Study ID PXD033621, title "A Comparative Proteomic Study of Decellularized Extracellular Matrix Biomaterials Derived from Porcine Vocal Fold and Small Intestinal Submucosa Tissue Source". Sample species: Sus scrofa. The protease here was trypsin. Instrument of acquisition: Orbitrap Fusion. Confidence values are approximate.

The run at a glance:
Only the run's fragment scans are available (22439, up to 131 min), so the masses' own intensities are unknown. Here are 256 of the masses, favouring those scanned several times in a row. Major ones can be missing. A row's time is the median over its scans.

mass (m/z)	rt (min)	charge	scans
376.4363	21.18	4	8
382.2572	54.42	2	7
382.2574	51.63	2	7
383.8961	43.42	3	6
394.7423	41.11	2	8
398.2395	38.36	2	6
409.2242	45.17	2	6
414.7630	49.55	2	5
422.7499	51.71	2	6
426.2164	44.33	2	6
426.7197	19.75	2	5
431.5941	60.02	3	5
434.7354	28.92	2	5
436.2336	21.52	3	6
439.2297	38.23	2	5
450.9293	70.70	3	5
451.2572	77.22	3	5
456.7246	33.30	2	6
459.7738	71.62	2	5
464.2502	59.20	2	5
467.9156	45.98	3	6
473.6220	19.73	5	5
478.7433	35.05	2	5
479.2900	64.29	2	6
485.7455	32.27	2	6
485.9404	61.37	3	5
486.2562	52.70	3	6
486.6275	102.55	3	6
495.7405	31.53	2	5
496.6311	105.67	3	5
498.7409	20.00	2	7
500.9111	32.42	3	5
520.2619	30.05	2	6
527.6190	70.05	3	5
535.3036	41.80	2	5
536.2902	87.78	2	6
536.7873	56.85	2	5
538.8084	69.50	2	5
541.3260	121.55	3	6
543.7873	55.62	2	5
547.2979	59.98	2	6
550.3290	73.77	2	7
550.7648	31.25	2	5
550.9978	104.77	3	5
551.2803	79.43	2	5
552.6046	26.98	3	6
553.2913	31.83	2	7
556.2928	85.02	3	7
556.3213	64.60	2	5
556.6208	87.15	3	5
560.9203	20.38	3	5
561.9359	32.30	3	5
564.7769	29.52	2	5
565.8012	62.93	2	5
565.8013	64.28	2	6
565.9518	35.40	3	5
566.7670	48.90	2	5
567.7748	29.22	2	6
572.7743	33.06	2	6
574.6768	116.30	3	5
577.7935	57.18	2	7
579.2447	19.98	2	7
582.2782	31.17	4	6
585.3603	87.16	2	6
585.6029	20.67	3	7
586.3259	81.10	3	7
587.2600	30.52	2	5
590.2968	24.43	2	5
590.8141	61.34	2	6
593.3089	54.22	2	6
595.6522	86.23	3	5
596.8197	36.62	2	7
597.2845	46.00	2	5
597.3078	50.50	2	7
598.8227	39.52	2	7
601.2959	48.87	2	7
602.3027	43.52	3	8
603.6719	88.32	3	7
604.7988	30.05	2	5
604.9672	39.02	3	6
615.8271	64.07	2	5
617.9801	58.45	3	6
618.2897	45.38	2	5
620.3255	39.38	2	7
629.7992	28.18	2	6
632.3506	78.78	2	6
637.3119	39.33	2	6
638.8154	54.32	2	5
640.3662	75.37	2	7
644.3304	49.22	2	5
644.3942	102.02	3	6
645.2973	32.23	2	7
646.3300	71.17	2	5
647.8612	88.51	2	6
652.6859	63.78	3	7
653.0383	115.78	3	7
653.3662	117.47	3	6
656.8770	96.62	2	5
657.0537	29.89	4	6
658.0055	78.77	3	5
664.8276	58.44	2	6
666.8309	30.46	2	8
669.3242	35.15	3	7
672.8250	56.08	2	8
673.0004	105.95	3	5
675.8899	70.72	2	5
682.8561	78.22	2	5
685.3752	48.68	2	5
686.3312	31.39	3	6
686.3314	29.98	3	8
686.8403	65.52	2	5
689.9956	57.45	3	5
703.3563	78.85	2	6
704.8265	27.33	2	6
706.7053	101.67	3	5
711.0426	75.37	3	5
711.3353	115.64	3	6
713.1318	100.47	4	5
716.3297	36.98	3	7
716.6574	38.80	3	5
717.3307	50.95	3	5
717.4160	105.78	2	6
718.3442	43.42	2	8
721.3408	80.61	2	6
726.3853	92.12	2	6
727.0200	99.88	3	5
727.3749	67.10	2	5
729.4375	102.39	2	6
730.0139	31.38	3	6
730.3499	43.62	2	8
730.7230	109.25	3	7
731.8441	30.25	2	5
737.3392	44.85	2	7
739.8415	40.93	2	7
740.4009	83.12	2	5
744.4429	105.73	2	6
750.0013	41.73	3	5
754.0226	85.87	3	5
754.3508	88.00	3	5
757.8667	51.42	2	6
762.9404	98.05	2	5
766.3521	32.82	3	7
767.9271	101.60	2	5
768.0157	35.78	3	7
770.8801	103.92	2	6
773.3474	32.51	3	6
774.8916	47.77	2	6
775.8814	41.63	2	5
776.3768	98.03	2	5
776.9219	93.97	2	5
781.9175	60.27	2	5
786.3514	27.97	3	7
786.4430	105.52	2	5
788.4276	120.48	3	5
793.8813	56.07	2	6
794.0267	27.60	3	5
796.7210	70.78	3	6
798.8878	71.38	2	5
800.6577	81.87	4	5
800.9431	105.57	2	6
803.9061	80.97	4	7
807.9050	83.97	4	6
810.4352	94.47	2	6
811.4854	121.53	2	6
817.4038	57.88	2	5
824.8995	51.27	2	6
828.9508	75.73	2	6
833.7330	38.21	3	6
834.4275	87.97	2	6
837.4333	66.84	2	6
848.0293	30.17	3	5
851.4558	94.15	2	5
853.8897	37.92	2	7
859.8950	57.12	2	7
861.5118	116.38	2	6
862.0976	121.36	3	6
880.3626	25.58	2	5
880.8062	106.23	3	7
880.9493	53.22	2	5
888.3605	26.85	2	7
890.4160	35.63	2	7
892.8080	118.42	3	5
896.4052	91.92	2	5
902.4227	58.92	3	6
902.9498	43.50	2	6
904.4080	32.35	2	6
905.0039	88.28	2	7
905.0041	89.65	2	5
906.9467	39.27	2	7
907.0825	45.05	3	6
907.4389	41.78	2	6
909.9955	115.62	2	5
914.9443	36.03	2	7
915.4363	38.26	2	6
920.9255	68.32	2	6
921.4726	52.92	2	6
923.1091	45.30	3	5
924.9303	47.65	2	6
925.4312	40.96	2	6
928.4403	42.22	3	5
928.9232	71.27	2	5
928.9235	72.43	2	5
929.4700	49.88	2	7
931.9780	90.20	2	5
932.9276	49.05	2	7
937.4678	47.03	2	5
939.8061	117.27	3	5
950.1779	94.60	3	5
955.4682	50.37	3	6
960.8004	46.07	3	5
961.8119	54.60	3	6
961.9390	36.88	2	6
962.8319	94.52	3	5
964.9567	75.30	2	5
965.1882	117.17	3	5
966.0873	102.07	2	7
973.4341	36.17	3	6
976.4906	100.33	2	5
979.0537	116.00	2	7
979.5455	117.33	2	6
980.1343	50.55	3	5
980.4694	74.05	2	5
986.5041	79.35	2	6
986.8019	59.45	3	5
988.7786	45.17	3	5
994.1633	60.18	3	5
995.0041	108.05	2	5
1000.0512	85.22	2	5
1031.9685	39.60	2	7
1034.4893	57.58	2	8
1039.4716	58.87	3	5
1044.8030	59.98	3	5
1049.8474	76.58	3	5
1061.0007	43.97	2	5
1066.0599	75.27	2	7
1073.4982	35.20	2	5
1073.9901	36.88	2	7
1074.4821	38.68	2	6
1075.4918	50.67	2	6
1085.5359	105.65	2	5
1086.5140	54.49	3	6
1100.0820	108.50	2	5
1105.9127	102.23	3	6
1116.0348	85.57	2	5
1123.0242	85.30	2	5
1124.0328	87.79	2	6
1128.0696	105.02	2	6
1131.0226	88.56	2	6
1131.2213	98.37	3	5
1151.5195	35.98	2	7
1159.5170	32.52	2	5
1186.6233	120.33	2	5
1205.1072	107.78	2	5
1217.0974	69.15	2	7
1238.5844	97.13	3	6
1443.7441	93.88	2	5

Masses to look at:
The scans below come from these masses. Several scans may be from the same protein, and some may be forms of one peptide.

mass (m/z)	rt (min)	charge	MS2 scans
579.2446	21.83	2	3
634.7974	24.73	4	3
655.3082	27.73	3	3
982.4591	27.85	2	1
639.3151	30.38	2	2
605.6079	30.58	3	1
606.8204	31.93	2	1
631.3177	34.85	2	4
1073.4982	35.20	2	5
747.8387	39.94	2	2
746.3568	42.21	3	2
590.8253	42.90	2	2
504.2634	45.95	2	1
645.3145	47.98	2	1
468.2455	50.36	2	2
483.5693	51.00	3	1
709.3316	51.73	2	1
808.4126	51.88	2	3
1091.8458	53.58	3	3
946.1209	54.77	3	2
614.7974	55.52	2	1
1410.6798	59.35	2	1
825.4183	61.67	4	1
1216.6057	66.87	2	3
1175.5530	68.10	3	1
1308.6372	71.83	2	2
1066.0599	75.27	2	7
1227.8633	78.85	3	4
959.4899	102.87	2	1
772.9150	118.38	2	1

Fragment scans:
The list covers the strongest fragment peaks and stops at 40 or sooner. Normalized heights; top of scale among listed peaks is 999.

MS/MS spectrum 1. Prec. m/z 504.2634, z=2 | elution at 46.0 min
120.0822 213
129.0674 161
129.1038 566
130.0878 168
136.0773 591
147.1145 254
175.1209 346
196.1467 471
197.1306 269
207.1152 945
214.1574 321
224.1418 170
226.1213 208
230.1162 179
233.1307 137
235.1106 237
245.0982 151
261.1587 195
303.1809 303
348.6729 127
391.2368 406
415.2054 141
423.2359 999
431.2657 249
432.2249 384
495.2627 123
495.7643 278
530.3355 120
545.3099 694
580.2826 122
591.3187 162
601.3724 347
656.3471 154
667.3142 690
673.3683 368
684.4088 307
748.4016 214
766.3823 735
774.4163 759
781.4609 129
Ion assignments: 175.1209 y1, 214.1574 a2, 224.1418 b2-H2O, 495.2627 prec-H2O++, 580.2826 y4, 667.3142 y5, 766.3823 y6
Possible sequences:
- QIVSEM[+31.9898]LR, strong

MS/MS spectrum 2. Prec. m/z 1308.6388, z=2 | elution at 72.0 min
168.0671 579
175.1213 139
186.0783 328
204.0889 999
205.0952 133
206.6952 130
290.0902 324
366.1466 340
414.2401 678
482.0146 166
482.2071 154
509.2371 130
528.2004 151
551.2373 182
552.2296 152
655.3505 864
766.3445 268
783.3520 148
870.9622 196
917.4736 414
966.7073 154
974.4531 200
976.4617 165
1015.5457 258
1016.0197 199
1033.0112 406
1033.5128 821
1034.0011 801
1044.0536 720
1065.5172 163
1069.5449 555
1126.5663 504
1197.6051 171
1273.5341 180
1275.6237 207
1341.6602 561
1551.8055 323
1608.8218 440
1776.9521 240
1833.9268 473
Ion assignments: 414.2401 y4, 655.3505 y7, 766.3445 b9-NH3, 917.4736 y21++, 1015.5457 y23++, 1044.0536 y24++, 1065.5172 b13, 1069.5449 y11, 1126.5663 y12, 1197.6051 y13, 1341.6602 y15, 1551.8055 y17, 1608.8218 y18, 1833.9268 y21
Possible sequences:
- GNDGSVGPVGPAGPIGSAGPP[+15.9949]GFP[+15.9949]GAP[+15.9949]GPK, very weak

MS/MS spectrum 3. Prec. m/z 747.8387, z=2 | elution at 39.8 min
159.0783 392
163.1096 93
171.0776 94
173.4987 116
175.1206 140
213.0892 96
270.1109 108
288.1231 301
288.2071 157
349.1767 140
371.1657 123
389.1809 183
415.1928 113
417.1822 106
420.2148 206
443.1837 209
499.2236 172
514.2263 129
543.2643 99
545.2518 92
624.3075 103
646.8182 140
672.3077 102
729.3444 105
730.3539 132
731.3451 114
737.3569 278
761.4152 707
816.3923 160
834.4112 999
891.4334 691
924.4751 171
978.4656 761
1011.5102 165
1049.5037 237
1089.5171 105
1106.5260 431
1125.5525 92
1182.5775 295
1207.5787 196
Ion assignments: none made
Possible sequences: not identified

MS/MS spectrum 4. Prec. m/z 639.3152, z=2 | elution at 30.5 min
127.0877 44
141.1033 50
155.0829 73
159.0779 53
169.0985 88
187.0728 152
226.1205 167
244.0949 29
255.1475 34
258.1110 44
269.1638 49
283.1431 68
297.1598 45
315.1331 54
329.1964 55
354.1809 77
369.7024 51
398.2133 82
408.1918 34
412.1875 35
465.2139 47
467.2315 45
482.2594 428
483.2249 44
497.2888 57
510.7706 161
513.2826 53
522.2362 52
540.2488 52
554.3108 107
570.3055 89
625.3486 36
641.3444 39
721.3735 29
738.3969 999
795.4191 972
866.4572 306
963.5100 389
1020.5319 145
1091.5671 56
Ion assignments: 127.0877 int GP-CO, 141.1033 int PA-CO, 155.0829 int GP, 159.0779 a2, 169.0985 int PA, 187.0728 b2, 226.1205 int AGP, 255.1475 y2-NH3, 258.1110 b3, 283.1431 int GPAG, 297.1598 int AGPA, 315.1331 b4, 329.1964 y3, 369.7024 y8++, 398.2133 y9++, 412.1875 b5, 465.2139 b6-H2O, 467.2315 int PAGP[+15.9949]AG, 482.2594 y11++, 483.2249 b6, 497.2888 y5, 510.7706 y12++, 522.2362 b7-H2O, 540.2488 b7, 554.3108 y6, 625.3486 y7, 721.3735 y8-NH3, 738.3969 y8, 795.4191 y9, 866.4572 y10, 963.5100 y11, 1020.5319 y12, 1091.5671 y13
Possible sequences:
- GEAGPAGP[+15.9949]AGPAGPR, very weak
- GEAGPAGPAGP[+15.9949]AGPR, very weak
Localization is not certain.

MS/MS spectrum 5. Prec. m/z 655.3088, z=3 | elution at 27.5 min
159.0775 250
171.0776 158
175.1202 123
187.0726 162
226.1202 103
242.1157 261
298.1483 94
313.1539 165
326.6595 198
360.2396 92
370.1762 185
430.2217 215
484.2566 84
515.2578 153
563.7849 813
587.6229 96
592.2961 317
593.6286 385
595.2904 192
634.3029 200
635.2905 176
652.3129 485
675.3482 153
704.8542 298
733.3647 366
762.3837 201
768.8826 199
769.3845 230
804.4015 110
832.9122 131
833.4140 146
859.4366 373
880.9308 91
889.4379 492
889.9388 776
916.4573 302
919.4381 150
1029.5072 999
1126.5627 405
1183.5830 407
Ion assignments: 159.0775 a2, 171.0776 int P[+15.9949]G, 175.1202 y1, 187.0726 b2, 226.1202 int PQ, 242.1157 int P[+15.9949]GA, 313.1539 int P[+15.9949]GAA, 360.2396 y3, 370.1762 int P[+15.9949]GAAG, 430.2217 y8++, 515.2578 y10++, 563.7849 y11++, 592.2961 y12++, 635.2905 b8-H2O, 675.3482 y6, 704.8542 y14++, 733.3647 y15++, 762.3837 y7, 768.8826 y16++, 769.3845 y16++ M+1, 804.4015 y17++, 832.9122 y18++, 833.4140 y18++ M+1, 859.4366 y8, 880.9308 y19-NH3++, 889.4379 y19++, 889.9388 y19++ M+1, 916.4573 y9, 1029.5072 y10, 1126.5627 y11, 1183.5830 y12
Possible sequences:
- GEP[+15.9949]GAAGPQGPP[+15.9949]GPSGEEGKR, strong

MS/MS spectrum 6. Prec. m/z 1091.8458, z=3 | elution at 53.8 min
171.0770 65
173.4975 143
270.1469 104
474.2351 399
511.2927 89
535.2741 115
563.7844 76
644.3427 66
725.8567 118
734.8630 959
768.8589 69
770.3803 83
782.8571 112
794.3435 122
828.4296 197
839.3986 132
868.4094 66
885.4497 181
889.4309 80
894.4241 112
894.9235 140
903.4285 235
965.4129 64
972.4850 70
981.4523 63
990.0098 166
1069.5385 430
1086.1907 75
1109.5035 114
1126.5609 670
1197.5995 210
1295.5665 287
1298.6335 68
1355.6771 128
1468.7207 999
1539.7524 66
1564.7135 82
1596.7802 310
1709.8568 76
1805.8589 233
Ion assignments: 171.0770 b2, 270.1469 int P[+15.9949]GV, 474.2351 y4, 511.2927 int P[+15.9949]GVLGA, 535.2741 y11++, 563.7844 y12++, 644.3427 y6, 725.8567 y16-H2O++, 734.8630 y16++, 770.3803 y17++, 782.8571 b17++, 828.4296 y8, 839.3986 b18++, 885.4497 y9, 894.4241 b20-H2O++, 894.9235 b20-NH3++, 903.4285 b20++, 972.4850 y10, 990.0098 y22++, 1069.5385 y11, 1086.1907 prec-NH3+++, 1109.5035 b12, 1126.5609 y12, 1197.5995 y13, 1295.5665 b14, 1355.6771 y15, 1468.7207 y16, 1539.7524 y17, 1564.7135 b17, 1596.7802 y18, 1709.8568 y19, 1805.8589 b20
Possible sequences:
- GP[+15.9949]SGPP[+15.9949]GP[+15.9949]DGNKGEP[+15.9949]GVLGAP[+15.9949]GTAGPSGPSGLP[+15.9949]GER, very weak
- GP[+15.9949]SGP[+15.9949]P[+15.9949]GPDGNKGEP[+15.9949]GVLGAP[+15.9949]GTAGPSGPSGLP[+15.9949]GER, very weak
Localization is not certain.

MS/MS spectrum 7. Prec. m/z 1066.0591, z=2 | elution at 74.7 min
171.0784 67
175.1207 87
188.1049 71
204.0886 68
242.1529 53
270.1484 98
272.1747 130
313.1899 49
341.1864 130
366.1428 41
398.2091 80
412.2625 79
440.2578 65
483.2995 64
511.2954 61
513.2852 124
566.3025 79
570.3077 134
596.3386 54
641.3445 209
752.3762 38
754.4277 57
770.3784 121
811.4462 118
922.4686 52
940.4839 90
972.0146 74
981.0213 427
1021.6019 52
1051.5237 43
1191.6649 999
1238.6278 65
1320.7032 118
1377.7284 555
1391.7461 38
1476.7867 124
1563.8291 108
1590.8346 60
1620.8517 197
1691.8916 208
Ion assignments: 171.0784 int P[+15.9949]G, 175.1207 y1, 242.1529 int GIA, 270.1484 int P[+15.9949]GV, 313.1899 a4, 341.1864 b4, 398.2091 int P[+15.9949]GVAG, 412.2625 a5, 440.2578 b5, 483.2995 a6, 511.2954 b6, 513.2852 y5, 570.3077 y6, 596.3386 y13++, 641.3445 y7, 754.4277 y8, 811.4462 b10, 922.4686 b11-H2O, 940.4839 b11, 972.0146 y22-H2O++, 981.0213 y22++, 1021.6019 y11, 1191.6649 y13, 1320.7032 b15, 1377.7284 b16, 1476.7867 y16, 1563.8291 y17, 1620.8517 y18, 1691.8916 y19
Possible sequences:
- GLP[+15.9949]GVAGSVGEP[+15.9949]GPLGIAGPP[+15.9949]GAR, moderate

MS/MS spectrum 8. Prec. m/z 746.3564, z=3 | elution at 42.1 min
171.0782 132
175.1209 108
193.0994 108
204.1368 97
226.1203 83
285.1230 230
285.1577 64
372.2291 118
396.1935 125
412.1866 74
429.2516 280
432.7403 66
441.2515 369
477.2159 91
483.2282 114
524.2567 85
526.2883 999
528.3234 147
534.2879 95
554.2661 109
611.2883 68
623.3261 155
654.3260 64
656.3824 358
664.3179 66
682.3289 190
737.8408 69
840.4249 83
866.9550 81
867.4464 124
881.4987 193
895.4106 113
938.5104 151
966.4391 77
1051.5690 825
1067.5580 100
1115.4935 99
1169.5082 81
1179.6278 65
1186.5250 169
Ion assignments: 171.0782 int P[+15.9949]G, 193.0994 a2, 204.1368 y2, 226.1203 int PQ, 285.1230 int P[+15.9949]GN, 285.1577 int GAVG, 372.2291 y4, 396.1935 int P[+15.9949]GPQ, 412.1866 int P[+15.9949]GP[+15.9949]AG, 429.2516 y5, 432.7403 y10-NH3++, 441.2515 y10++, 483.2282 int P[+15.9949]GP[+15.9949]AGA, 524.2567 int P[+15.9949]GPQGA, 526.2883 y12++, 528.3234 y6, 656.3824 y8, 866.9550 y21++, 881.4987 y10, 938.5104 y11, 1051.5690 y12, 1115.4935 b13, 1169.5082 b14-NH3, 1179.6278 y14, 1186.5250 b14
Possible sequences:
- GYP[+15.9949]GNP[+15.9949]GP[+15.9949]AGAAGAP[+15.9949]GPQGAVGPAGK, very weak

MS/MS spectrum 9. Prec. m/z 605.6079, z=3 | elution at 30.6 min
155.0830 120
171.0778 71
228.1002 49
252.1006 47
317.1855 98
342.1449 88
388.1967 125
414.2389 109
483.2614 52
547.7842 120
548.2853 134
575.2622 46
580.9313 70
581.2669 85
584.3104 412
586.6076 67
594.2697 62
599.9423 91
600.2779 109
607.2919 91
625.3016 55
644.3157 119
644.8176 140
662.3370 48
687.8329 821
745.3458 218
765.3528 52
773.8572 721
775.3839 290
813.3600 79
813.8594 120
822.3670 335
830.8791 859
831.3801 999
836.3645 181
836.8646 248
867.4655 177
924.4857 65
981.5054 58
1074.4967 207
Ion assignments: 155.0830 b2, 171.0778 int P[+15.9949]G, 252.1006 b3-NH3, 388.1967 y7++, 586.6076 y17+++, 599.9423 prec-NH3+++, 600.2779 prec-NH3+++ M+1, 607.2919 y11-NH3++, 644.3157 y12++, 644.8176 y12++ M+1, 662.3370 y6, 687.8329 y13++, 745.3458 y14++, 773.8572 y15++, 775.3839 y7, 822.3670 y16-NH3++, 830.8791 y16++, 831.3801 y16++ M+1, 1074.4967 y10
Possible sequences:
- GPNGDSGRP[+15.9949]GEP[+15.9949]GLM[+15.9949]GP[+15.9949]R, weak

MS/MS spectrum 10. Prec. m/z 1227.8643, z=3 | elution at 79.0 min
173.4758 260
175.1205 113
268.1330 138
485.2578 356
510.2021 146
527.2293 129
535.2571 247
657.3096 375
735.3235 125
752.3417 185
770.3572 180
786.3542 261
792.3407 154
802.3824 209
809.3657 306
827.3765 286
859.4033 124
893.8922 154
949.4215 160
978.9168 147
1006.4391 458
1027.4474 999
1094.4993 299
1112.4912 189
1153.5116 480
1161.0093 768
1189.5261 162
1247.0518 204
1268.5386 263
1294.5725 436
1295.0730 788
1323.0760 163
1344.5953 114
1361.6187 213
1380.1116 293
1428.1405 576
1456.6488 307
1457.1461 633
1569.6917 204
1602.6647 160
Ion assignments: 175.1205 y1, 268.1330 int GP[+15.9949]P, 485.2578 y3, 527.2293 b6-H2O, 535.2571 int P[+15.9949]PGPP[+15.9949]G, 657.3096 y5, 752.3417 b9-H2O, 770.3572 b9, 786.3542 y6, 809.3657 b10-H2O, 827.3765 b10, 893.8922 y16++, 949.4215 y7, 978.9168 y18++, 1006.4391 y8, 1027.4474 y19++, 1094.4993 b13, 1112.4912 y21++, 1153.5116 y9, 1161.0093 y22++, 1189.5261 y23++, 1268.5386 y10, 1294.5725 y25++, 1295.0730 y25++ M+1, 1323.0760 y26++, 1344.5953 b16-NH3, 1361.6187 b16, 1428.1405 y28++, 1456.6488 y29++, 1457.1461 y29++ M+1, 1602.6647 y14
Possible sequences:
- GSQGSQGPAGP[+15.9949]PGPP[+15.9949]GPP[+15.9949]GPP[+15.9949]GPSGGGYDFGYEGDFYR, very weak
- GSQGSQGPAGPP[+15.9949]GPP[+15.9949]GP[+15.9949]PGPP[+15.9949]GPSGGGYDFGYEGDFYR, very weak
Localization is not certain.

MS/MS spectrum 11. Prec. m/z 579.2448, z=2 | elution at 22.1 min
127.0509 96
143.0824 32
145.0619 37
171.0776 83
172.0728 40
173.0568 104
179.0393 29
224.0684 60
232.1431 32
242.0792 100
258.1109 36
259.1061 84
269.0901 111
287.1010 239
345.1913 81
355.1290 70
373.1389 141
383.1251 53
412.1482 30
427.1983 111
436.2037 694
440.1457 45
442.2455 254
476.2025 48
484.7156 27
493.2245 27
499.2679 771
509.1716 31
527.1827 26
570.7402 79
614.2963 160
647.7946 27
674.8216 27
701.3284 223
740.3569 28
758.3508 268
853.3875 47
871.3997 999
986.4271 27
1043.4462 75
Ion assignments: 143.0824 int P[+15.9949]G-CO, 145.0619 a2, 171.0776 int P[+15.9949]G, 172.0728 int GN, 173.0568 b2, 232.1431 y2, 258.1109 int P[+15.9949]GS, 259.1061 a3, 269.0901 b3-H2O, 287.1010 b3, 345.1913 y3, 373.1389 int P[+15.9949]GSD, 383.1251 b4-NH3, 427.1983 y9-H2O++, 436.2037 y9++, 440.1457 b5-NH3, 442.2455 y4, 484.7156 y10-NH3++, 493.2245 y10++, 499.2679 y5, 527.1827 b6-NH3, 570.7402 prec-NH3++, 614.2963 y6, 701.3284 y7, 758.3508 y8, 853.3875 y9-H2O, 871.3997 y9
Possible sequences:
- DGNP[+15.9949]GSDGPP[+15.9949]GR, moderate

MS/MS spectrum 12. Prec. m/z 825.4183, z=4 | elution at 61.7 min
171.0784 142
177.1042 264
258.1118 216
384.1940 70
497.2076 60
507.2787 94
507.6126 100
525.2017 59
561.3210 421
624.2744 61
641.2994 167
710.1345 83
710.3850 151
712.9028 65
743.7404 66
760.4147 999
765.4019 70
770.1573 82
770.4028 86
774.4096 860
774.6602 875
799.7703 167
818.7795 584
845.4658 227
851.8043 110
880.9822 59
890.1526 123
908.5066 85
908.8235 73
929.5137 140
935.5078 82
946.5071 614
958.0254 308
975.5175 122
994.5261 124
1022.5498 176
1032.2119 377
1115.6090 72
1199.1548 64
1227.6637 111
Ion assignments: 171.0784 int P[+15.9949]G, 177.1042 a2, 258.1118 int P[+15.9949]GS, 384.1940 int P[+15.9949]GNV, 507.2787 y16+++, 507.6126 y16+++ M+1, 561.3210 y12++, 743.7404 y24+++, 760.4147 y16++, 774.4096 y34++++, 774.6602 y34++++ M+1, 799.7703 y26+++, 818.7795 y27+++, 845.4658 y18++, 851.8043 y28+++, 880.9822 y19++, 908.5066 y10, 908.8235 y30+++, 929.5137 y20++, 946.5071 y31+++, 958.0254 y21++, 975.5175 y32+++, 994.5261 y33+++, 1022.5498 y22++, 1032.2119 y34+++, 1199.1548 y26++, 1227.6637 y27++
Possible sequences:
- GFP[+15.9949]GSP[+15.9949]GNVGPAGKEGPAGLP[+15.9949]GIDGRP[+15.9949]GPIGPAGAR, very weak

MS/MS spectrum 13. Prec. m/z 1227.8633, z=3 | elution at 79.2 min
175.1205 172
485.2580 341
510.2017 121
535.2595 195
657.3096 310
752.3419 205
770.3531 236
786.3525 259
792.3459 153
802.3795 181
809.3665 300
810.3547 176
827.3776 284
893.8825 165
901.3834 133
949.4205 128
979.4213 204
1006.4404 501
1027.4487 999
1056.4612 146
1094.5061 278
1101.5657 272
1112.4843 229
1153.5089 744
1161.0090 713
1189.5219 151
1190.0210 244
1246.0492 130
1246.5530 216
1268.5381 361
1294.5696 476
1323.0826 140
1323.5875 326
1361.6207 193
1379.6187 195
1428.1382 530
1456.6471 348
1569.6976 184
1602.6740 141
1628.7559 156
Ion assignments: 175.1205 y1, 485.2580 y3, 535.2595 int PP[+15.9949]GPP[+15.9949]G, 657.3096 y5, 752.3419 b9-H2O, 770.3531 b9, 786.3525 y6, 809.3665 b10-H2O, 810.3547 b10-NH3, 827.3776 b10, 893.8825 y16++, 949.4205 y7, 1006.4404 y8, 1027.4487 y19++, 1094.5061 b13, 1112.4843 y21++, 1153.5089 y9, 1161.0090 y22++, 1189.5219 y23++, 1190.0210 y23++ M+1, 1246.0492 y24++, 1246.5530 y24++ M+1, 1268.5381 y10, 1294.5696 y25++, 1323.0826 y26++, 1323.5875 y26++ M+1, 1361.6207 b16, 1379.6187 y27++, 1428.1382 y28++, 1456.6471 y29++, 1602.6740 y14, 1628.7559 b19
Possible sequences:
- GSQGSQGPAGPP[+15.9949]GPP[+15.9949]GPP[+15.9949]GPP[+15.9949]GPSGGGYDFGYEGDFYR, moderate

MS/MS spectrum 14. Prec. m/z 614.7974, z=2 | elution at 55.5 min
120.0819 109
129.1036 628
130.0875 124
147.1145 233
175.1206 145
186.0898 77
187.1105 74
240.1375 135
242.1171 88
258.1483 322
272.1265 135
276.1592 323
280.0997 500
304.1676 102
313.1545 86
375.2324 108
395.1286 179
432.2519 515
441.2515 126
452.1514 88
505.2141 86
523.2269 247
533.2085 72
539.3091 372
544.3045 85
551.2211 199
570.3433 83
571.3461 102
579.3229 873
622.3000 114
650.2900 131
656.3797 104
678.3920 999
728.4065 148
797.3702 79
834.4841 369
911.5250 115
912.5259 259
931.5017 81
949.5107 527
Ion assignments: 120.0819 imm F, 129.1036 y1-H2O, 130.0875 y1-NH3, 147.1145 y1, 258.1483 y2-H2O, 272.1265 int DGV, 276.1592 y2, 280.0997 b2, 304.1676 int VFG, 375.2324 y3, 395.1286 b3, 432.2519 y4, 452.1514 b4, 523.2269 a5, 533.2085 b5-H2O, 539.3091 y10++, 551.2211 b5, 579.3229 y5, 622.3000 a6, 650.2900 b6, 678.3920 y6, 834.4841 y8, 931.5017 y9-H2O, 949.5107 y9
Possible sequences:
- C[+47.9847]KDGVVFGVEK, strong

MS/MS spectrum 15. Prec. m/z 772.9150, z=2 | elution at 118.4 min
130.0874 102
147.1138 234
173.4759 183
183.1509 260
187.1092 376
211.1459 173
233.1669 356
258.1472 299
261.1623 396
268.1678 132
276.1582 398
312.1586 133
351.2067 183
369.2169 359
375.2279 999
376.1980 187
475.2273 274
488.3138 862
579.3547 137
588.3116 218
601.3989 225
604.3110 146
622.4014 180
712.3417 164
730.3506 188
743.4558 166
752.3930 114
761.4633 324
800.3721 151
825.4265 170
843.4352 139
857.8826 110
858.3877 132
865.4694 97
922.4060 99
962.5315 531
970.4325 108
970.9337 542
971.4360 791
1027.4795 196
Ion assignments: 130.0874 y1-NH3, 147.1138 y1, 183.1509 int PL-CO, 187.1092 a2, 211.1459 int PL, 258.1472 y2-H2O, 268.1678 int PLG, 276.1582 y2, 312.1586 b3, 369.2169 int PLGT, 375.2279 y3, 475.2273 int PLC[+47.9847]I, 488.3138 y4, 579.3547 int PLGTPL, 588.3116 int PLC[+47.9847]II, 601.3989 y5, 752.3930 y6, 962.5315 y8
Possible sequences:
- DVPLGTPLC[+47.9847]IIVEK, strong

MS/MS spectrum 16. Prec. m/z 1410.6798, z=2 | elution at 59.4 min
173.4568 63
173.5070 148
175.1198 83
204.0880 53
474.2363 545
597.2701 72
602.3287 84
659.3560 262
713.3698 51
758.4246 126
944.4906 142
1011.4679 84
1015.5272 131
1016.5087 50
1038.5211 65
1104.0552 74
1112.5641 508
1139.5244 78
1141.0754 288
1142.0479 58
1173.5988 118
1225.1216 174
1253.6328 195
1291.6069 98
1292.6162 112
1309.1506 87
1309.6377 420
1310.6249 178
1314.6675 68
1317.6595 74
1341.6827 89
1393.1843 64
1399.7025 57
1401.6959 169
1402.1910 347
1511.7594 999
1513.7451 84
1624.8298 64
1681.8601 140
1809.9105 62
Ion assignments: 175.1198 y1, 474.2363 y4, 597.2701 b7, 602.3287 y5, 659.3560 y6, 758.4246 y7, 944.4906 y9, 1011.4679 b11, 1015.5272 y10, 1104.0552 y23-NH3++, 1112.5641 y23++, 1139.5244 b12, 1141.0754 y24++, 1173.5988 y12, 1225.1216 y26++, 1253.6328 y27++, 1291.6069 b14-H2O, 1292.6162 b14-NH3, 1309.1506 y28-NH3++, 1309.6377 b14, 1317.6595 y28++, 1341.6827 y14, 1401.6959 prec-H2O++, 1402.1910 prec-NH3++, 1511.7594 y16, 1624.8298 y17, 1681.8601 y18, 1809.9105 y19
Possible sequences:
- GEQGPAGPP[+15.9949]GFQGLP[+15.9949]GPAGTAGEVGKP[+15.9949]GER, moderate

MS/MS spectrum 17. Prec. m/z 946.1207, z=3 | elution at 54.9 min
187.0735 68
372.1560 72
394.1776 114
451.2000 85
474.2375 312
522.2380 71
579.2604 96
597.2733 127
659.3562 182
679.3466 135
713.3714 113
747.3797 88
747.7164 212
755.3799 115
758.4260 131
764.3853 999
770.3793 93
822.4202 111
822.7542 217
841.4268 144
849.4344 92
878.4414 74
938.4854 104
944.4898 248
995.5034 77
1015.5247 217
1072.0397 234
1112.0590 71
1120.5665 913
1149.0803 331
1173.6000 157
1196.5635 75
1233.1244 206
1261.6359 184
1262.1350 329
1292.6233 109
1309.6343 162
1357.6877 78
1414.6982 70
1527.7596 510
Ion assignments: 187.0735 b2, 372.1560 b4, 451.2000 b5-H2O, 474.2375 y4, 522.2380 b6-H2O, 579.2604 b7-H2O, 597.2733 b7, 659.3562 y6, 679.3466 y14++, 755.3799 y16-H2O++, 758.4260 y7, 764.3853 y16++, 841.4268 y27+++, 849.4344 y18++, 944.4898 y9, 1015.5247 y10, 1072.0397 y22++, 1112.0590 y23-NH3++, 1120.5665 y23++, 1149.0803 y24++, 1173.6000 y12, 1233.1244 y26++, 1261.6359 y27++, 1262.1350 y27++ M+1, 1309.6343 b14, 1357.6877 y14, 1414.6982 y15, 1527.7596 y16
Possible sequences:
- GEQGPAGPP[+15.9949]GFQGLP[+15.9949]GP[+15.9949]AGTAGEVGKP[+15.9949]GER, moderate

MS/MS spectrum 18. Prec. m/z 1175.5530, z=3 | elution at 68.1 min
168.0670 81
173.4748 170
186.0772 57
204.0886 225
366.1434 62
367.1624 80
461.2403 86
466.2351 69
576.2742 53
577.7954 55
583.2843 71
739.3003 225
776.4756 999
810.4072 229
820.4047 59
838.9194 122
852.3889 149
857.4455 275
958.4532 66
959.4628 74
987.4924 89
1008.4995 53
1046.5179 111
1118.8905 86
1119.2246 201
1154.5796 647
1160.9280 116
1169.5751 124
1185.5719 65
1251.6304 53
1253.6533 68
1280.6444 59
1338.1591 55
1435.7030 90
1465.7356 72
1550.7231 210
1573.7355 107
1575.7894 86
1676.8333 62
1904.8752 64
Ion assignments: 367.1624 int PGPD, 461.2403 y4, 466.2351 int PGPDV, 576.2742 y5, 577.7954 y11++, 583.2843 b5, 810.4072 y16++, 838.9194 y17++, 857.4455 y8, 987.4924 y20++, 1154.5796 y11, 1185.5719 b25++, 1253.6533 y12, 1435.7030 b15, 1465.7356 y14, 1550.7231 b16, 1676.8333 y17, 1904.8752 b20
Possible sequences:
- EEPARPAALEGAGGEDPEAGPGPDVPAEPLADGEQK selected as M+1, strong

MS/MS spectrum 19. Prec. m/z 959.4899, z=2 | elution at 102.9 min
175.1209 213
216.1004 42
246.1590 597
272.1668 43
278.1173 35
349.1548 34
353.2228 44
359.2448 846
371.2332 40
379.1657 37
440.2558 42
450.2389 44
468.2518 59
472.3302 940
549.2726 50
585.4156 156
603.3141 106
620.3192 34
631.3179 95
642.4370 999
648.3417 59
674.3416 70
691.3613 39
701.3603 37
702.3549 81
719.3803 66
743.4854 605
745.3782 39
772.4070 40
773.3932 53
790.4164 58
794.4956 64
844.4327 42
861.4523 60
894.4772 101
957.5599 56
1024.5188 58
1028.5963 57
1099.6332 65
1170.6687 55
Ion assignments: 175.1209 y1, 216.1004 int TN, 246.1590 y2, 278.1173 int NY, 349.1548 int NYA, 353.2228 b4-H2O, 359.2448 y3, 371.2332 b4, 379.1657 int TNY, 468.2518 b5-NH3, 472.3302 y4, 585.4156 y5, 631.3179 b6-NH3, 642.4370 y6, 648.3417 b6, 702.3549 b7-NH3, 719.3803 b7, 743.4854 y7, 772.4070 b8-H2O, 773.3932 b8-NH3, 790.4164 b8, 844.4327 b9-NH3, 861.4523 b9, 894.4772 y8, 1024.5188 b10
Possible sequences:
- VGLTNYAAAYC[+47.9847]TGLLLAR, strong

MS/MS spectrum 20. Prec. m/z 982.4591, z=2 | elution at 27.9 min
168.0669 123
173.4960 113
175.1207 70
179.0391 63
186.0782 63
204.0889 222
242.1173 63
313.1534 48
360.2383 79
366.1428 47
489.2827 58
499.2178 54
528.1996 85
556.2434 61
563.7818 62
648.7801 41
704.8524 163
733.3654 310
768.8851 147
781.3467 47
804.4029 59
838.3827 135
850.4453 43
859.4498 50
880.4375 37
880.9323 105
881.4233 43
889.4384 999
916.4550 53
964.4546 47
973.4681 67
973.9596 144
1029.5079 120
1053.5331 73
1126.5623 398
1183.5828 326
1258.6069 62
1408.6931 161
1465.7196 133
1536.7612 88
The same neutral mass as scan 5, at another charge and at about the same time. The peaks in common include scan 5's y11, y11++, y12, y14++, y15++, y16++, y17++ and y19++.
Ion assignments: 175.1207 y1, 242.1173 int P[+15.9949]GA, 313.1534 int P[+15.9949]GAA, 360.2383 y3, 489.2827 y4, 499.2178 b6, 556.2434 b7, 563.7818 y11++, 704.8524 y14++, 733.3654 y15++, 768.8851 y16++, 781.3467 b9, 804.4029 y17++, 838.3827 b10, 880.4375 y19-H2O++, 880.9323 y19-NH3++, 889.4384 y19++, 916.4550 y9, 973.4681 prec-H2O++, 973.9596 prec-NH3++, 1029.5079 y10, 1126.5623 y11, 1183.5828 y12, 1408.6931 y14, 1465.7196 y15, 1536.7612 y16
Possible sequences:
- GEP[+15.9949]GAAGPQGPP[+15.9949]GPSGEEGKR, moderate

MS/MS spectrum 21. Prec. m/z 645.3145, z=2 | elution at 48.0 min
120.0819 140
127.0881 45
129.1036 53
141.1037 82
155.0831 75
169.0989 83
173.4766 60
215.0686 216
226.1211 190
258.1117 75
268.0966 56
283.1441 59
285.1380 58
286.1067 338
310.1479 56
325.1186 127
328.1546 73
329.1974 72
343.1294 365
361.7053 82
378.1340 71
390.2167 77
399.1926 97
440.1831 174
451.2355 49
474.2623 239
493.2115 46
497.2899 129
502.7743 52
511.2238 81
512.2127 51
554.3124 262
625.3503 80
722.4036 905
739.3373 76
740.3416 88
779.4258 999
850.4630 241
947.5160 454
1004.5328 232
Ion assignments: 127.0881 int GP-CO, 141.1037 int PA-CO, 155.0831 int GP, 169.0989 int PA, 215.0686 b2, 226.1211 int AGP, 258.1117 a3, 268.0966 b3-H2O, 283.1441 int GPAG, 286.1067 b3, 325.1186 b4-H2O, 329.1974 y3, 343.1294 b4, 361.7053 y8++, 390.2167 y9++, 440.1831 b5, 451.2355 int PAGPAG, 474.2623 y11++, 493.2115 b6-H2O, 497.2899 y5, 502.7743 y12++, 511.2238 b6, 554.3124 y6, 625.3503 y7, 722.4036 y8, 779.4258 y9, 850.4630 y10, 947.5160 y11, 1004.5328 y12
Possible sequences:
- [+27.9949]-GEAGPAGPAGPAGPR, strong

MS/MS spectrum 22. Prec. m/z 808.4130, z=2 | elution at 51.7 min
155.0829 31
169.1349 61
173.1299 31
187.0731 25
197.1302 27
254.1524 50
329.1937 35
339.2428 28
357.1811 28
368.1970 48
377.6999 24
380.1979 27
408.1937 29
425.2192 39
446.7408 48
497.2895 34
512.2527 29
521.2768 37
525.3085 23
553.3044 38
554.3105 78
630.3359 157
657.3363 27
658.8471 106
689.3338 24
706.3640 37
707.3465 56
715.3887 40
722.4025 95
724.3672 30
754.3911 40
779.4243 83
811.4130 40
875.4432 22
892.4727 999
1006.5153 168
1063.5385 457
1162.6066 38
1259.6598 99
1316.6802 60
Ion assignments: 155.0829 int GP, 169.1349 int PV-CO, 187.0731 b2, 197.1302 int PV, 254.1524 int GPV, 329.1937 y3, 357.1811 b4, 368.1970 int PVGN, 446.7408 y10++, 497.2895 y5, 525.3085 a6, 553.3044 b6, 554.3105 y6, 630.3359 y14++, 658.8471 y15++, 706.3640 b8-H2O, 707.3465 b8-NH3, 715.3887 y16++, 722.4025 y8, 724.3672 b8, 779.4243 y9, 875.4432 y10-NH3, 892.4727 y10, 1006.5153 y11, 1063.5385 y12, 1162.6066 y13, 1259.6598 y14, 1316.6802 y15
Possible sequences:
- GELGPVGNP[+15.9949]GPAGPAGPR, strong

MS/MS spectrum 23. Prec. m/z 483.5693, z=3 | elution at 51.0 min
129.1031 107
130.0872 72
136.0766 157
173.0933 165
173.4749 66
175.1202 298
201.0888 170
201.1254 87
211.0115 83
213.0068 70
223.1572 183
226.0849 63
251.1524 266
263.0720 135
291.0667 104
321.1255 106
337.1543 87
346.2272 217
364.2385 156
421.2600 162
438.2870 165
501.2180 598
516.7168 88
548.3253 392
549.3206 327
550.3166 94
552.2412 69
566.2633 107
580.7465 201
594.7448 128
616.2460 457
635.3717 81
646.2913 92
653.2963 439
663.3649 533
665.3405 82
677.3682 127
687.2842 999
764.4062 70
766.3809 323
Ion assignments: 136.0766 imm Y, 175.1202 y1, 223.1572 a2, 251.1524 b2, 321.1255 y2-NH3, 346.2272 b3-H2O, 364.2385 b3, 421.2600 b4, 501.2180 y3, 549.3206 b5, 616.2460 y4, 635.3717 a6, 663.3649 b6, 687.2842 y5
Possible sequences:
- HILGQNVADYM[+31.9898]R, strong

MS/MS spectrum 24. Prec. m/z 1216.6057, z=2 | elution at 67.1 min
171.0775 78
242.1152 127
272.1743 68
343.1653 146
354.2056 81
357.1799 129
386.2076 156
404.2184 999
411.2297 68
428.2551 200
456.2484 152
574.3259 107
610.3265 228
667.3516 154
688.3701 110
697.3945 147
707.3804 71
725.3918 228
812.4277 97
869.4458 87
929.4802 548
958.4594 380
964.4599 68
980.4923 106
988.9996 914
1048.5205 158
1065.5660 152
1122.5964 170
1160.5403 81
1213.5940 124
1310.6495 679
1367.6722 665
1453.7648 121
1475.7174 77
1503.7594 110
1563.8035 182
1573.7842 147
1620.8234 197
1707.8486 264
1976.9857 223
Ion assignments: 171.0775 int P[+15.9949]G, 242.1152 int SGP, 343.1653 b4, 357.1799 int P[+15.9949]GVS, 428.2551 a5, 456.2484 b5, 697.3945 a8, 707.3804 b8-H2O, 725.3918 b8, 812.4277 b9, 869.4458 b10, 980.4923 y22-NH3++, 988.9996 y22++, 1065.5660 b12, 1122.5964 b13, 1310.6495 y14, 1367.6722 y15, 1563.8035 y17, 1620.8234 y18, 1707.8486 y19, 1976.9857 y22
Possible sequences:
- GEVGLP[+15.9949]GVSGPVGP[+15.9949]P[+15.9949]GNP[+15.9949]GANGLP[+15.9949]GAK, very weak

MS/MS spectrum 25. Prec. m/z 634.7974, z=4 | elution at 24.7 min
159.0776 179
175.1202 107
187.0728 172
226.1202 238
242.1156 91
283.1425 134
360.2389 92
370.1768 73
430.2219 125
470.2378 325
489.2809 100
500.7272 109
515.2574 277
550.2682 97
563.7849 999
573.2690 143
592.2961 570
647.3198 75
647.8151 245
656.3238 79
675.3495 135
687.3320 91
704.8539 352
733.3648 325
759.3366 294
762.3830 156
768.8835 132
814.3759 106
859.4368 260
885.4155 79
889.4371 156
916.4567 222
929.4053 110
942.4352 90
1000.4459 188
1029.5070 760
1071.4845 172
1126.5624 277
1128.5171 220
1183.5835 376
Against scan 5, this peptide measures about 572.26 Da heavier. Recurring here: that scan's y11, y11++, y12, y12++, y14++, y15++, y16++ and y19++.
Ion assignments: 159.0776 a2, 175.1202 y1, 187.0728 b2, 226.1202 int PQ, 242.1156 int P[+15.9949]GA, 283.1425 int GPQ, 360.2389 y3, 370.1768 int P[+15.9949]GAAG, 430.2219 y8++, 470.2378 y14+++, 489.2809 y4, 500.7272 b11++, 515.2574 y10++, 550.2682 int PQGPP[+15.9949]G, 563.7849 y11++, 573.2690 b6, 592.2961 y12++, 647.3198 y13-H2O++, 647.8151 y13-NH3++, 656.3238 y13++, 675.3495 y6, 704.8539 y14++, 733.3648 y15++, 759.3366 b8, 762.3830 y7, 768.8835 y16++, 859.4368 y8, 889.4371 y19++, 916.4567 y9, 929.4053 b10, 1000.4459 b11, 1029.5070 y10, 1071.4845 b12, 1126.5624 y11, 1183.5835 y12
Possible sequences:
- GESGNKGEP[+15.9949]GAAGPQGPP[+15.9949]GPSGEEGKR, moderate

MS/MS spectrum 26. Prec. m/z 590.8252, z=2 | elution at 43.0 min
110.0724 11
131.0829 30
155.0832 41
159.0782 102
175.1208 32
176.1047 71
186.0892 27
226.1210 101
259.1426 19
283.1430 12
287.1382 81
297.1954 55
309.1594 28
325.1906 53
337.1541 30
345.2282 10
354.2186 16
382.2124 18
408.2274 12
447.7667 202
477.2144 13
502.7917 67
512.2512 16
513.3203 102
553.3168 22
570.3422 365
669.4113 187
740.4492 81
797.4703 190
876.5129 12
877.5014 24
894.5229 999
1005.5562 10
Ion assignments: 131.0829 a2, 155.0832 int PG, 159.0782 b2, 175.1208 y1, 186.0892 int GQ, 226.1210 int QP, 259.1426 a3, 283.1430 int GQP, 287.1382 b3, 325.1906 int PGAV, 345.2282 y3, 382.2124 int PGAVG, 447.7667 y10++, 512.2512 b6, 513.3203 y5, 553.3168 y6-NH3, 570.3422 y6, 669.4113 y7, 740.4492 y8, 797.4703 y9, 877.5014 y10-NH3, 894.5229 y10, 1005.5562 y11-NH3
Possible sequences:
- TGQPGAVGPAGIR, very strong

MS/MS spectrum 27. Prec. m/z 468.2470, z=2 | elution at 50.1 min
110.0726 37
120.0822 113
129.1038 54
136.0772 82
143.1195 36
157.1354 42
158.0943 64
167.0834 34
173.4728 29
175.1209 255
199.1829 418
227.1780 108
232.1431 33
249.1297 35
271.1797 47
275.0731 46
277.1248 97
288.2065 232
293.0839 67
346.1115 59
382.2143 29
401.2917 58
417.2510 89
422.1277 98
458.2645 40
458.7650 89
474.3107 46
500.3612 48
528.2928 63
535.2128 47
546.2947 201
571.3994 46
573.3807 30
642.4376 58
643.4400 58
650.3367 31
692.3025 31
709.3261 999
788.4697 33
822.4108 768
Ion assignments: 158.0943 y1-NH3, 175.1209 y1, 199.1829 a2, 227.1780 b2, 249.1297 int LM[+31.9898]-CO, 271.1797 y2-NH3, 275.0731 int M[+31.9898]E-H2O, 277.1248 int LM[+31.9898], 288.2065 y2, 293.0839 int M[+31.9898]E, 417.2510 y3, 422.1277 int M[+31.9898]EE, 535.2128 int LM[+31.9898]EE, 546.2947 y4, 692.3025 y5-NH3, 709.3261 y5, 822.4108 y6
Possible sequences:
- ILM[+31.9898]EELR, moderate

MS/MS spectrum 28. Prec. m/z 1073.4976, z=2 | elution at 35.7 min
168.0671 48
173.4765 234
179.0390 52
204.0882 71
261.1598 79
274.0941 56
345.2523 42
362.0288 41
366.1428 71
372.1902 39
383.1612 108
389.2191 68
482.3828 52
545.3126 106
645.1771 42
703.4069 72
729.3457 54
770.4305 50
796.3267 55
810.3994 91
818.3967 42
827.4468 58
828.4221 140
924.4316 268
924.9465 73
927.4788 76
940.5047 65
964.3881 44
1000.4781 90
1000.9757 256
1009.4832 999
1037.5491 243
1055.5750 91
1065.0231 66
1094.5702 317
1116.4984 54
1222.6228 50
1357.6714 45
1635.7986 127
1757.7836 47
Ion assignments: 261.1598 y3, 372.1902 y4-NH3, 383.1612 int P[+15.9949]GPD, 389.2191 y4, 545.3126 y6, 770.4305 y8, 796.3267 b9, 810.3994 y9-NH3, 818.3967 y18++, 827.4468 y9, 924.4316 y20++, 940.5047 y10, 1000.4781 y22-H2O++, 1000.9757 y22-NH3++, 1009.4832 y22++, 1037.5491 y11, 1094.5702 y12, 1222.6228 y13, 1635.7986 y18, 1757.7836 b20
Possible sequences:
- GAP[+15.9949]GPDGNNGAQGPP[+15.9949]GPQGVQGGK, moderate

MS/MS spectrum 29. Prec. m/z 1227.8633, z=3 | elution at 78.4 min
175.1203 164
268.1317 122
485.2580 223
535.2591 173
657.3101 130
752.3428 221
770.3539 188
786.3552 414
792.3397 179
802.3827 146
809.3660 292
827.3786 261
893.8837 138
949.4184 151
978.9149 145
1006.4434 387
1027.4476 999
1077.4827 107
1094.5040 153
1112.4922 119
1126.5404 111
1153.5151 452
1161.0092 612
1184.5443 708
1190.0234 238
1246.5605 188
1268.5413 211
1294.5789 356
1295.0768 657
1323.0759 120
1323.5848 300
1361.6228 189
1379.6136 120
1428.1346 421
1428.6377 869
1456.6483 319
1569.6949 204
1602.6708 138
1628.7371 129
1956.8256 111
Ion assignments: 175.1203 y1, 268.1317 int GPP[+15.9949], 485.2580 y3, 535.2591 int PP[+15.9949]GPP[+15.9949]G, 657.3101 y5, 752.3428 b9-H2O, 770.3539 b9, 786.3552 y6, 809.3660 b10-H2O, 827.3786 b10, 893.8837 y16++, 949.4184 y7, 978.9149 y18++, 1006.4434 y8, 1027.4476 y19++, 1077.4827 b13-NH3, 1094.5040 b13, 1112.4922 y21++, 1153.5151 y9, 1161.0092 y22++, 1268.5413 y10, 1294.5789 y25++, 1295.0768 y25++ M+1, 1323.0759 y26++, 1323.5848 y26++ M+1, 1361.6228 b16, 1379.6136 y27++, 1428.1346 y28++, 1428.6377 y28++ M+1, 1456.6483 y29++, 1602.6708 y14, 1628.7371 b19, 1956.8256 y18
Possible sequences:
- GSQGSQGPAGPP[+15.9949]GPP[+15.9949]GPP[+15.9949]GPP[+15.9949]GPSGGGYDFGYEGDFYR, weak

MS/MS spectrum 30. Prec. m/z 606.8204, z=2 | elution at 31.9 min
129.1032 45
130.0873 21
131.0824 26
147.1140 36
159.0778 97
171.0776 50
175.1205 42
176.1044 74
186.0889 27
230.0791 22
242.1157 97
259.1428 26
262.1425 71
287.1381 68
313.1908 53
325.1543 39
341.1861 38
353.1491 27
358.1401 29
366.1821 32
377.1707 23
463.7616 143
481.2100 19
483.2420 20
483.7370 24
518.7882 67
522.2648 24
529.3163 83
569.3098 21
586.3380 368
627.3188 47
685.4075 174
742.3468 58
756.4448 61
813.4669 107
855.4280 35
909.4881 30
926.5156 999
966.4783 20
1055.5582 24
Compared with scan 26, the neutral mass is about 31.99 Da heavier. Shared peaks include that scan's b2, b3 and y1. Moved by the same mass, divided by the ion's charge: that scan's y10 to 926.5156, y10++ to 463.7616.
Ion assignments: 131.0824 a2, 159.0778 b2, 171.0776 int P[+15.9949]G, 175.1205 y1, 186.0889 int GQ, 242.1157 int QP[+15.9949], 259.1428 a3, 287.1381 b3, 341.1861 int P[+15.9949]GAV, 463.7616 y10++, 529.3163 y5, 569.3098 y6-NH3, 586.3380 y6, 627.3188 b7, 685.4075 y7, 756.4448 y8, 813.4669 y9, 909.4881 y10-NH3, 926.5156 y10
Possible sequences:
- TGQP[+15.9949]GAVGP[+15.9949]AGIR, moderate

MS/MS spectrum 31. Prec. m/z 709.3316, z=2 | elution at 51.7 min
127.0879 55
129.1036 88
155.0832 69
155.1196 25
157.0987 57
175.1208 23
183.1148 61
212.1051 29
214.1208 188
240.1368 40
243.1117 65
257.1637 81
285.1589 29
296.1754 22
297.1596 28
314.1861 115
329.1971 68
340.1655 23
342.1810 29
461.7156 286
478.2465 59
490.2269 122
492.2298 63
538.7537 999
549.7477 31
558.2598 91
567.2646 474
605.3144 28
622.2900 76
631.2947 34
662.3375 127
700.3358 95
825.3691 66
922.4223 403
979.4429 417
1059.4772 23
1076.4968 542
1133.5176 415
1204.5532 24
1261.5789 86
Ion assignments: 127.0879 int GP-CO, 129.1036 a2, 155.0832 int GP, 157.0987 b2, 175.1208 y1, 212.1051 int GPG, 214.1208 b3, 257.1637 a4, 285.1589 b4, 314.1861 a5, 342.1810 b5, 461.7156 y8++, 478.2465 b7-H2O, 490.2269 y9++, 492.2298 y4, 538.7537 y10++, 567.2646 y11++, 605.3144 y5, 631.2947 y13++, 662.3375 y6, 700.3358 prec-H2O++, 922.4223 y8, 979.4429 y9, 1059.4772 y10-NH3, 1076.4968 y10, 1133.5176 y11, 1204.5532 y12, 1261.5789 y13
Possible sequences:
- GVGAGPGP[+15.9949]M[+15.9949]GLM[+15.9949]GP[+15.9949]R, moderate

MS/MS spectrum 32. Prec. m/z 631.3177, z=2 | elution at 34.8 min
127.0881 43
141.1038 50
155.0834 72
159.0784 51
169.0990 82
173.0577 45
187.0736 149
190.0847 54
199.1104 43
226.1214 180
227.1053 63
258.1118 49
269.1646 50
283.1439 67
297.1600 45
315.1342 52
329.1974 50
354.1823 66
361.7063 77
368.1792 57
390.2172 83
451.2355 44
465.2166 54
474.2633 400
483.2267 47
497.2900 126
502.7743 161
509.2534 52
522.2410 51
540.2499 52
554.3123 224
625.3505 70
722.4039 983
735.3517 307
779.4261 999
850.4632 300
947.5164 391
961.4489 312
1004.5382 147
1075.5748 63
Against scan 21, this peptide measures about 27.99 Da lighter. Shared peaks include that scan's y8++, y9, y9++, y10, y11, y11++, y12 and y12++. Shifted by that mass: that scan's b2 to 187.0736, b3 to 258.1118, b4 to 315.1342, b6 to 483.2267.
Ion assignments: 127.0881 int GP-CO, 141.1038 int PA-CO, 155.0834 int GP, 159.0784 a2, 169.0990 int PA, 187.0736 b2, 226.1214 int AGP, 258.1118 b3, 283.1439 int GPAG, 297.1600 int AGPA, 315.1342 b4, 329.1974 y3, 361.7063 y8++, 390.2172 y9++, 451.2355 int PAGPAG, 465.2166 b6-H2O, 474.2633 y11++, 483.2267 b6, 497.2900 y5, 502.7743 y12++, 522.2410 b7-H2O, 540.2499 b7, 554.3123 y6, 625.3505 y7, 722.4039 y8, 779.4261 y9, 850.4632 y10, 947.5164 y11, 1004.5382 y12, 1075.5748 y13
Possible sequences:
- GEAGPAGPAGPAGPR, very strong

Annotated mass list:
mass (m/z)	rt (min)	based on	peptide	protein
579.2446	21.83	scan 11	DGNP[+15.9949]GSDGPP[+15.9949]GR (uncertain)	COL1A2, if the peptide is right
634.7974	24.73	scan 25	GESGNKGEP[+15.9949]GAAGPQGPP[+15.9949]GPSGEEGKR (uncertain)	COL1A2, if the peptide is right
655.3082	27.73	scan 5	GEP[+15.9949]GAAGPQGPP[+15.9949]GPSGEEGKR	COL1A2
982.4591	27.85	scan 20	GEP[+15.9949]GAAGPQGPP[+15.9949]GPSGEEGKR (uncertain)	COL1A2, if the peptide is right
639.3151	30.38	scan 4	GEAGPAGP[+15.9949]AGPAGPR (only a guess)	COL1A2, if the peptide is right
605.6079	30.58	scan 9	GPNGDSGRP[+15.9949]GEP[+15.9949]GLM[+15.9949]GP[+15.9949]R (only a guess)	COL1A2, if the peptide is right
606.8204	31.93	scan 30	TGQP[+15.9949]GAVGP[+15.9949]AGIR (uncertain)	COL1A2, if the peptide is right
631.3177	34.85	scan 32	GEAGPAGPAGPAGPR	COL1A2
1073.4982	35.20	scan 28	GAP[+15.9949]GPDGNNGAQGPP[+15.9949]GPQGVQGGK (uncertain)	COL1A2, if the peptide is right
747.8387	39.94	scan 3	not assigned	-
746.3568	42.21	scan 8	GYP[+15.9949]GNP[+15.9949]GP[+15.9949]AGAAGAP[+15.9949]GPQGAVGPAGK (only a guess)	COL1A2, if the peptide is right
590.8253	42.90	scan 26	TGQPGAVGPAGIR	COL1A2
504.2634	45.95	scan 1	QIVSEM[+31.9898]LR	AP2A1
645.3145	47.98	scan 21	[+27.9949]-GEAGPAGPAGPAGPR	COL1A2
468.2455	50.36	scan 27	ILM[+31.9898]EELR (uncertain)	N-acetyl-D-glucosamine kinase (A0A480TS18), if the peptide is right
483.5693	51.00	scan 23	HILGQNVADYM[+31.9898]R	Large ribosomal subunit protein uL18 (A0A8D0TQL2)
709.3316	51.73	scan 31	GVGAGPGP[+15.9949]M[+15.9949]GLM[+15.9949]GP[+15.9949]R (uncertain)	COL1A2, if the peptide is right
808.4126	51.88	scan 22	GELGPVGNP[+15.9949]GPAGPAGPR	COL1A2
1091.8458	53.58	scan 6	GP[+15.9949]SGPP[+15.9949]GP[+15.9949]DGNKGEP[+15.9949]GVLGAP[+15.9949]GTAGPSGPSGLP[+15.9949]GER (only a guess)	COL1A2, if the peptide is right
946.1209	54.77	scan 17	GEQGPAGPP[+15.9949]GFQGLP[+15.9949]GP[+15.9949]AGTAGEVGKP[+15.9949]GER (uncertain)	COL1A2, if the peptide is right
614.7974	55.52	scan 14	C[+47.9847]KDGVVFGVEK	PSMA3
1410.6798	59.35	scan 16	GEQGPAGPP[+15.9949]GFQGLP[+15.9949]GPAGTAGEVGKP[+15.9949]GER (uncertain)	COL1A2, if the peptide is right
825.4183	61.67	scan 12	GFP[+15.9949]GSP[+15.9949]GNVGPAGKEGPAGLP[+15.9949]GIDGRP[+15.9949]GPIGPAGAR (only a guess)	COL1A2, if the peptide is right
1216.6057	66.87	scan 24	GEVGLP[+15.9949]GVSGPVGP[+15.9949]P[+15.9949]GNP[+15.9949]GANGLP[+15.9949]GAK (only a guess)	COL1A2, if the peptide is right
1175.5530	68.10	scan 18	EEPARPAALEGAGGEDPEAGPGPDVPAEPLADGEQK selected as M+1	EIF3B
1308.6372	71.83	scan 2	GNDGSVGPVGPAGPIGSAGPP[+15.9949]GFP[+15.9949]GAP[+15.9949]GPK (only a guess)	COL1A2, if the peptide is right
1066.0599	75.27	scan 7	GLP[+15.9949]GVAGSVGEP[+15.9949]GPLGIAGPP[+15.9949]GAR (uncertain)	COL1A2, if the peptide is right
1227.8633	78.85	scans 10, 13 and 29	GSQGSQGPAGPP[+15.9949]GPP[+15.9949]GPP[+15.9949]GPP[+15.9949]GPSGGGYDFGYEGDFYR (uncertain)	COL1A2, if the peptide is right
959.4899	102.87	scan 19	VGLTNYAAAYC[+47.9847]TGLLLAR	Large ribosomal subunit protein uL18 (A0A8D0TQL2)
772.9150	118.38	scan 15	DVPLGTPLC[+47.9847]IIVEK	Acetyltransferase component of pyruvate dehydrogenase complex (A0A8D2A4H4)

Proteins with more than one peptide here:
- Scans 5, 21, 22, 26 and 32: 4 peptides of Collagen type I alpha 2 chain (COL1A2, A0A8W4FM91). These scans cover residues 267-284, 363-383, 696-710 and 1070-1082 of its 1367 residues. Scans 2, 4, 6, 7, 8, 9, 10, 11, 12, 13, 16, 17, 20, 24, 25, 28, 29, 30 and 31 may belong here too.
- Scans 19 and 23: 2 peptides of Large ribosomal subunit protein uL18 (A0A8D0TQL2). These scans cover residues 90-107 and 198-209 of its 337 residues.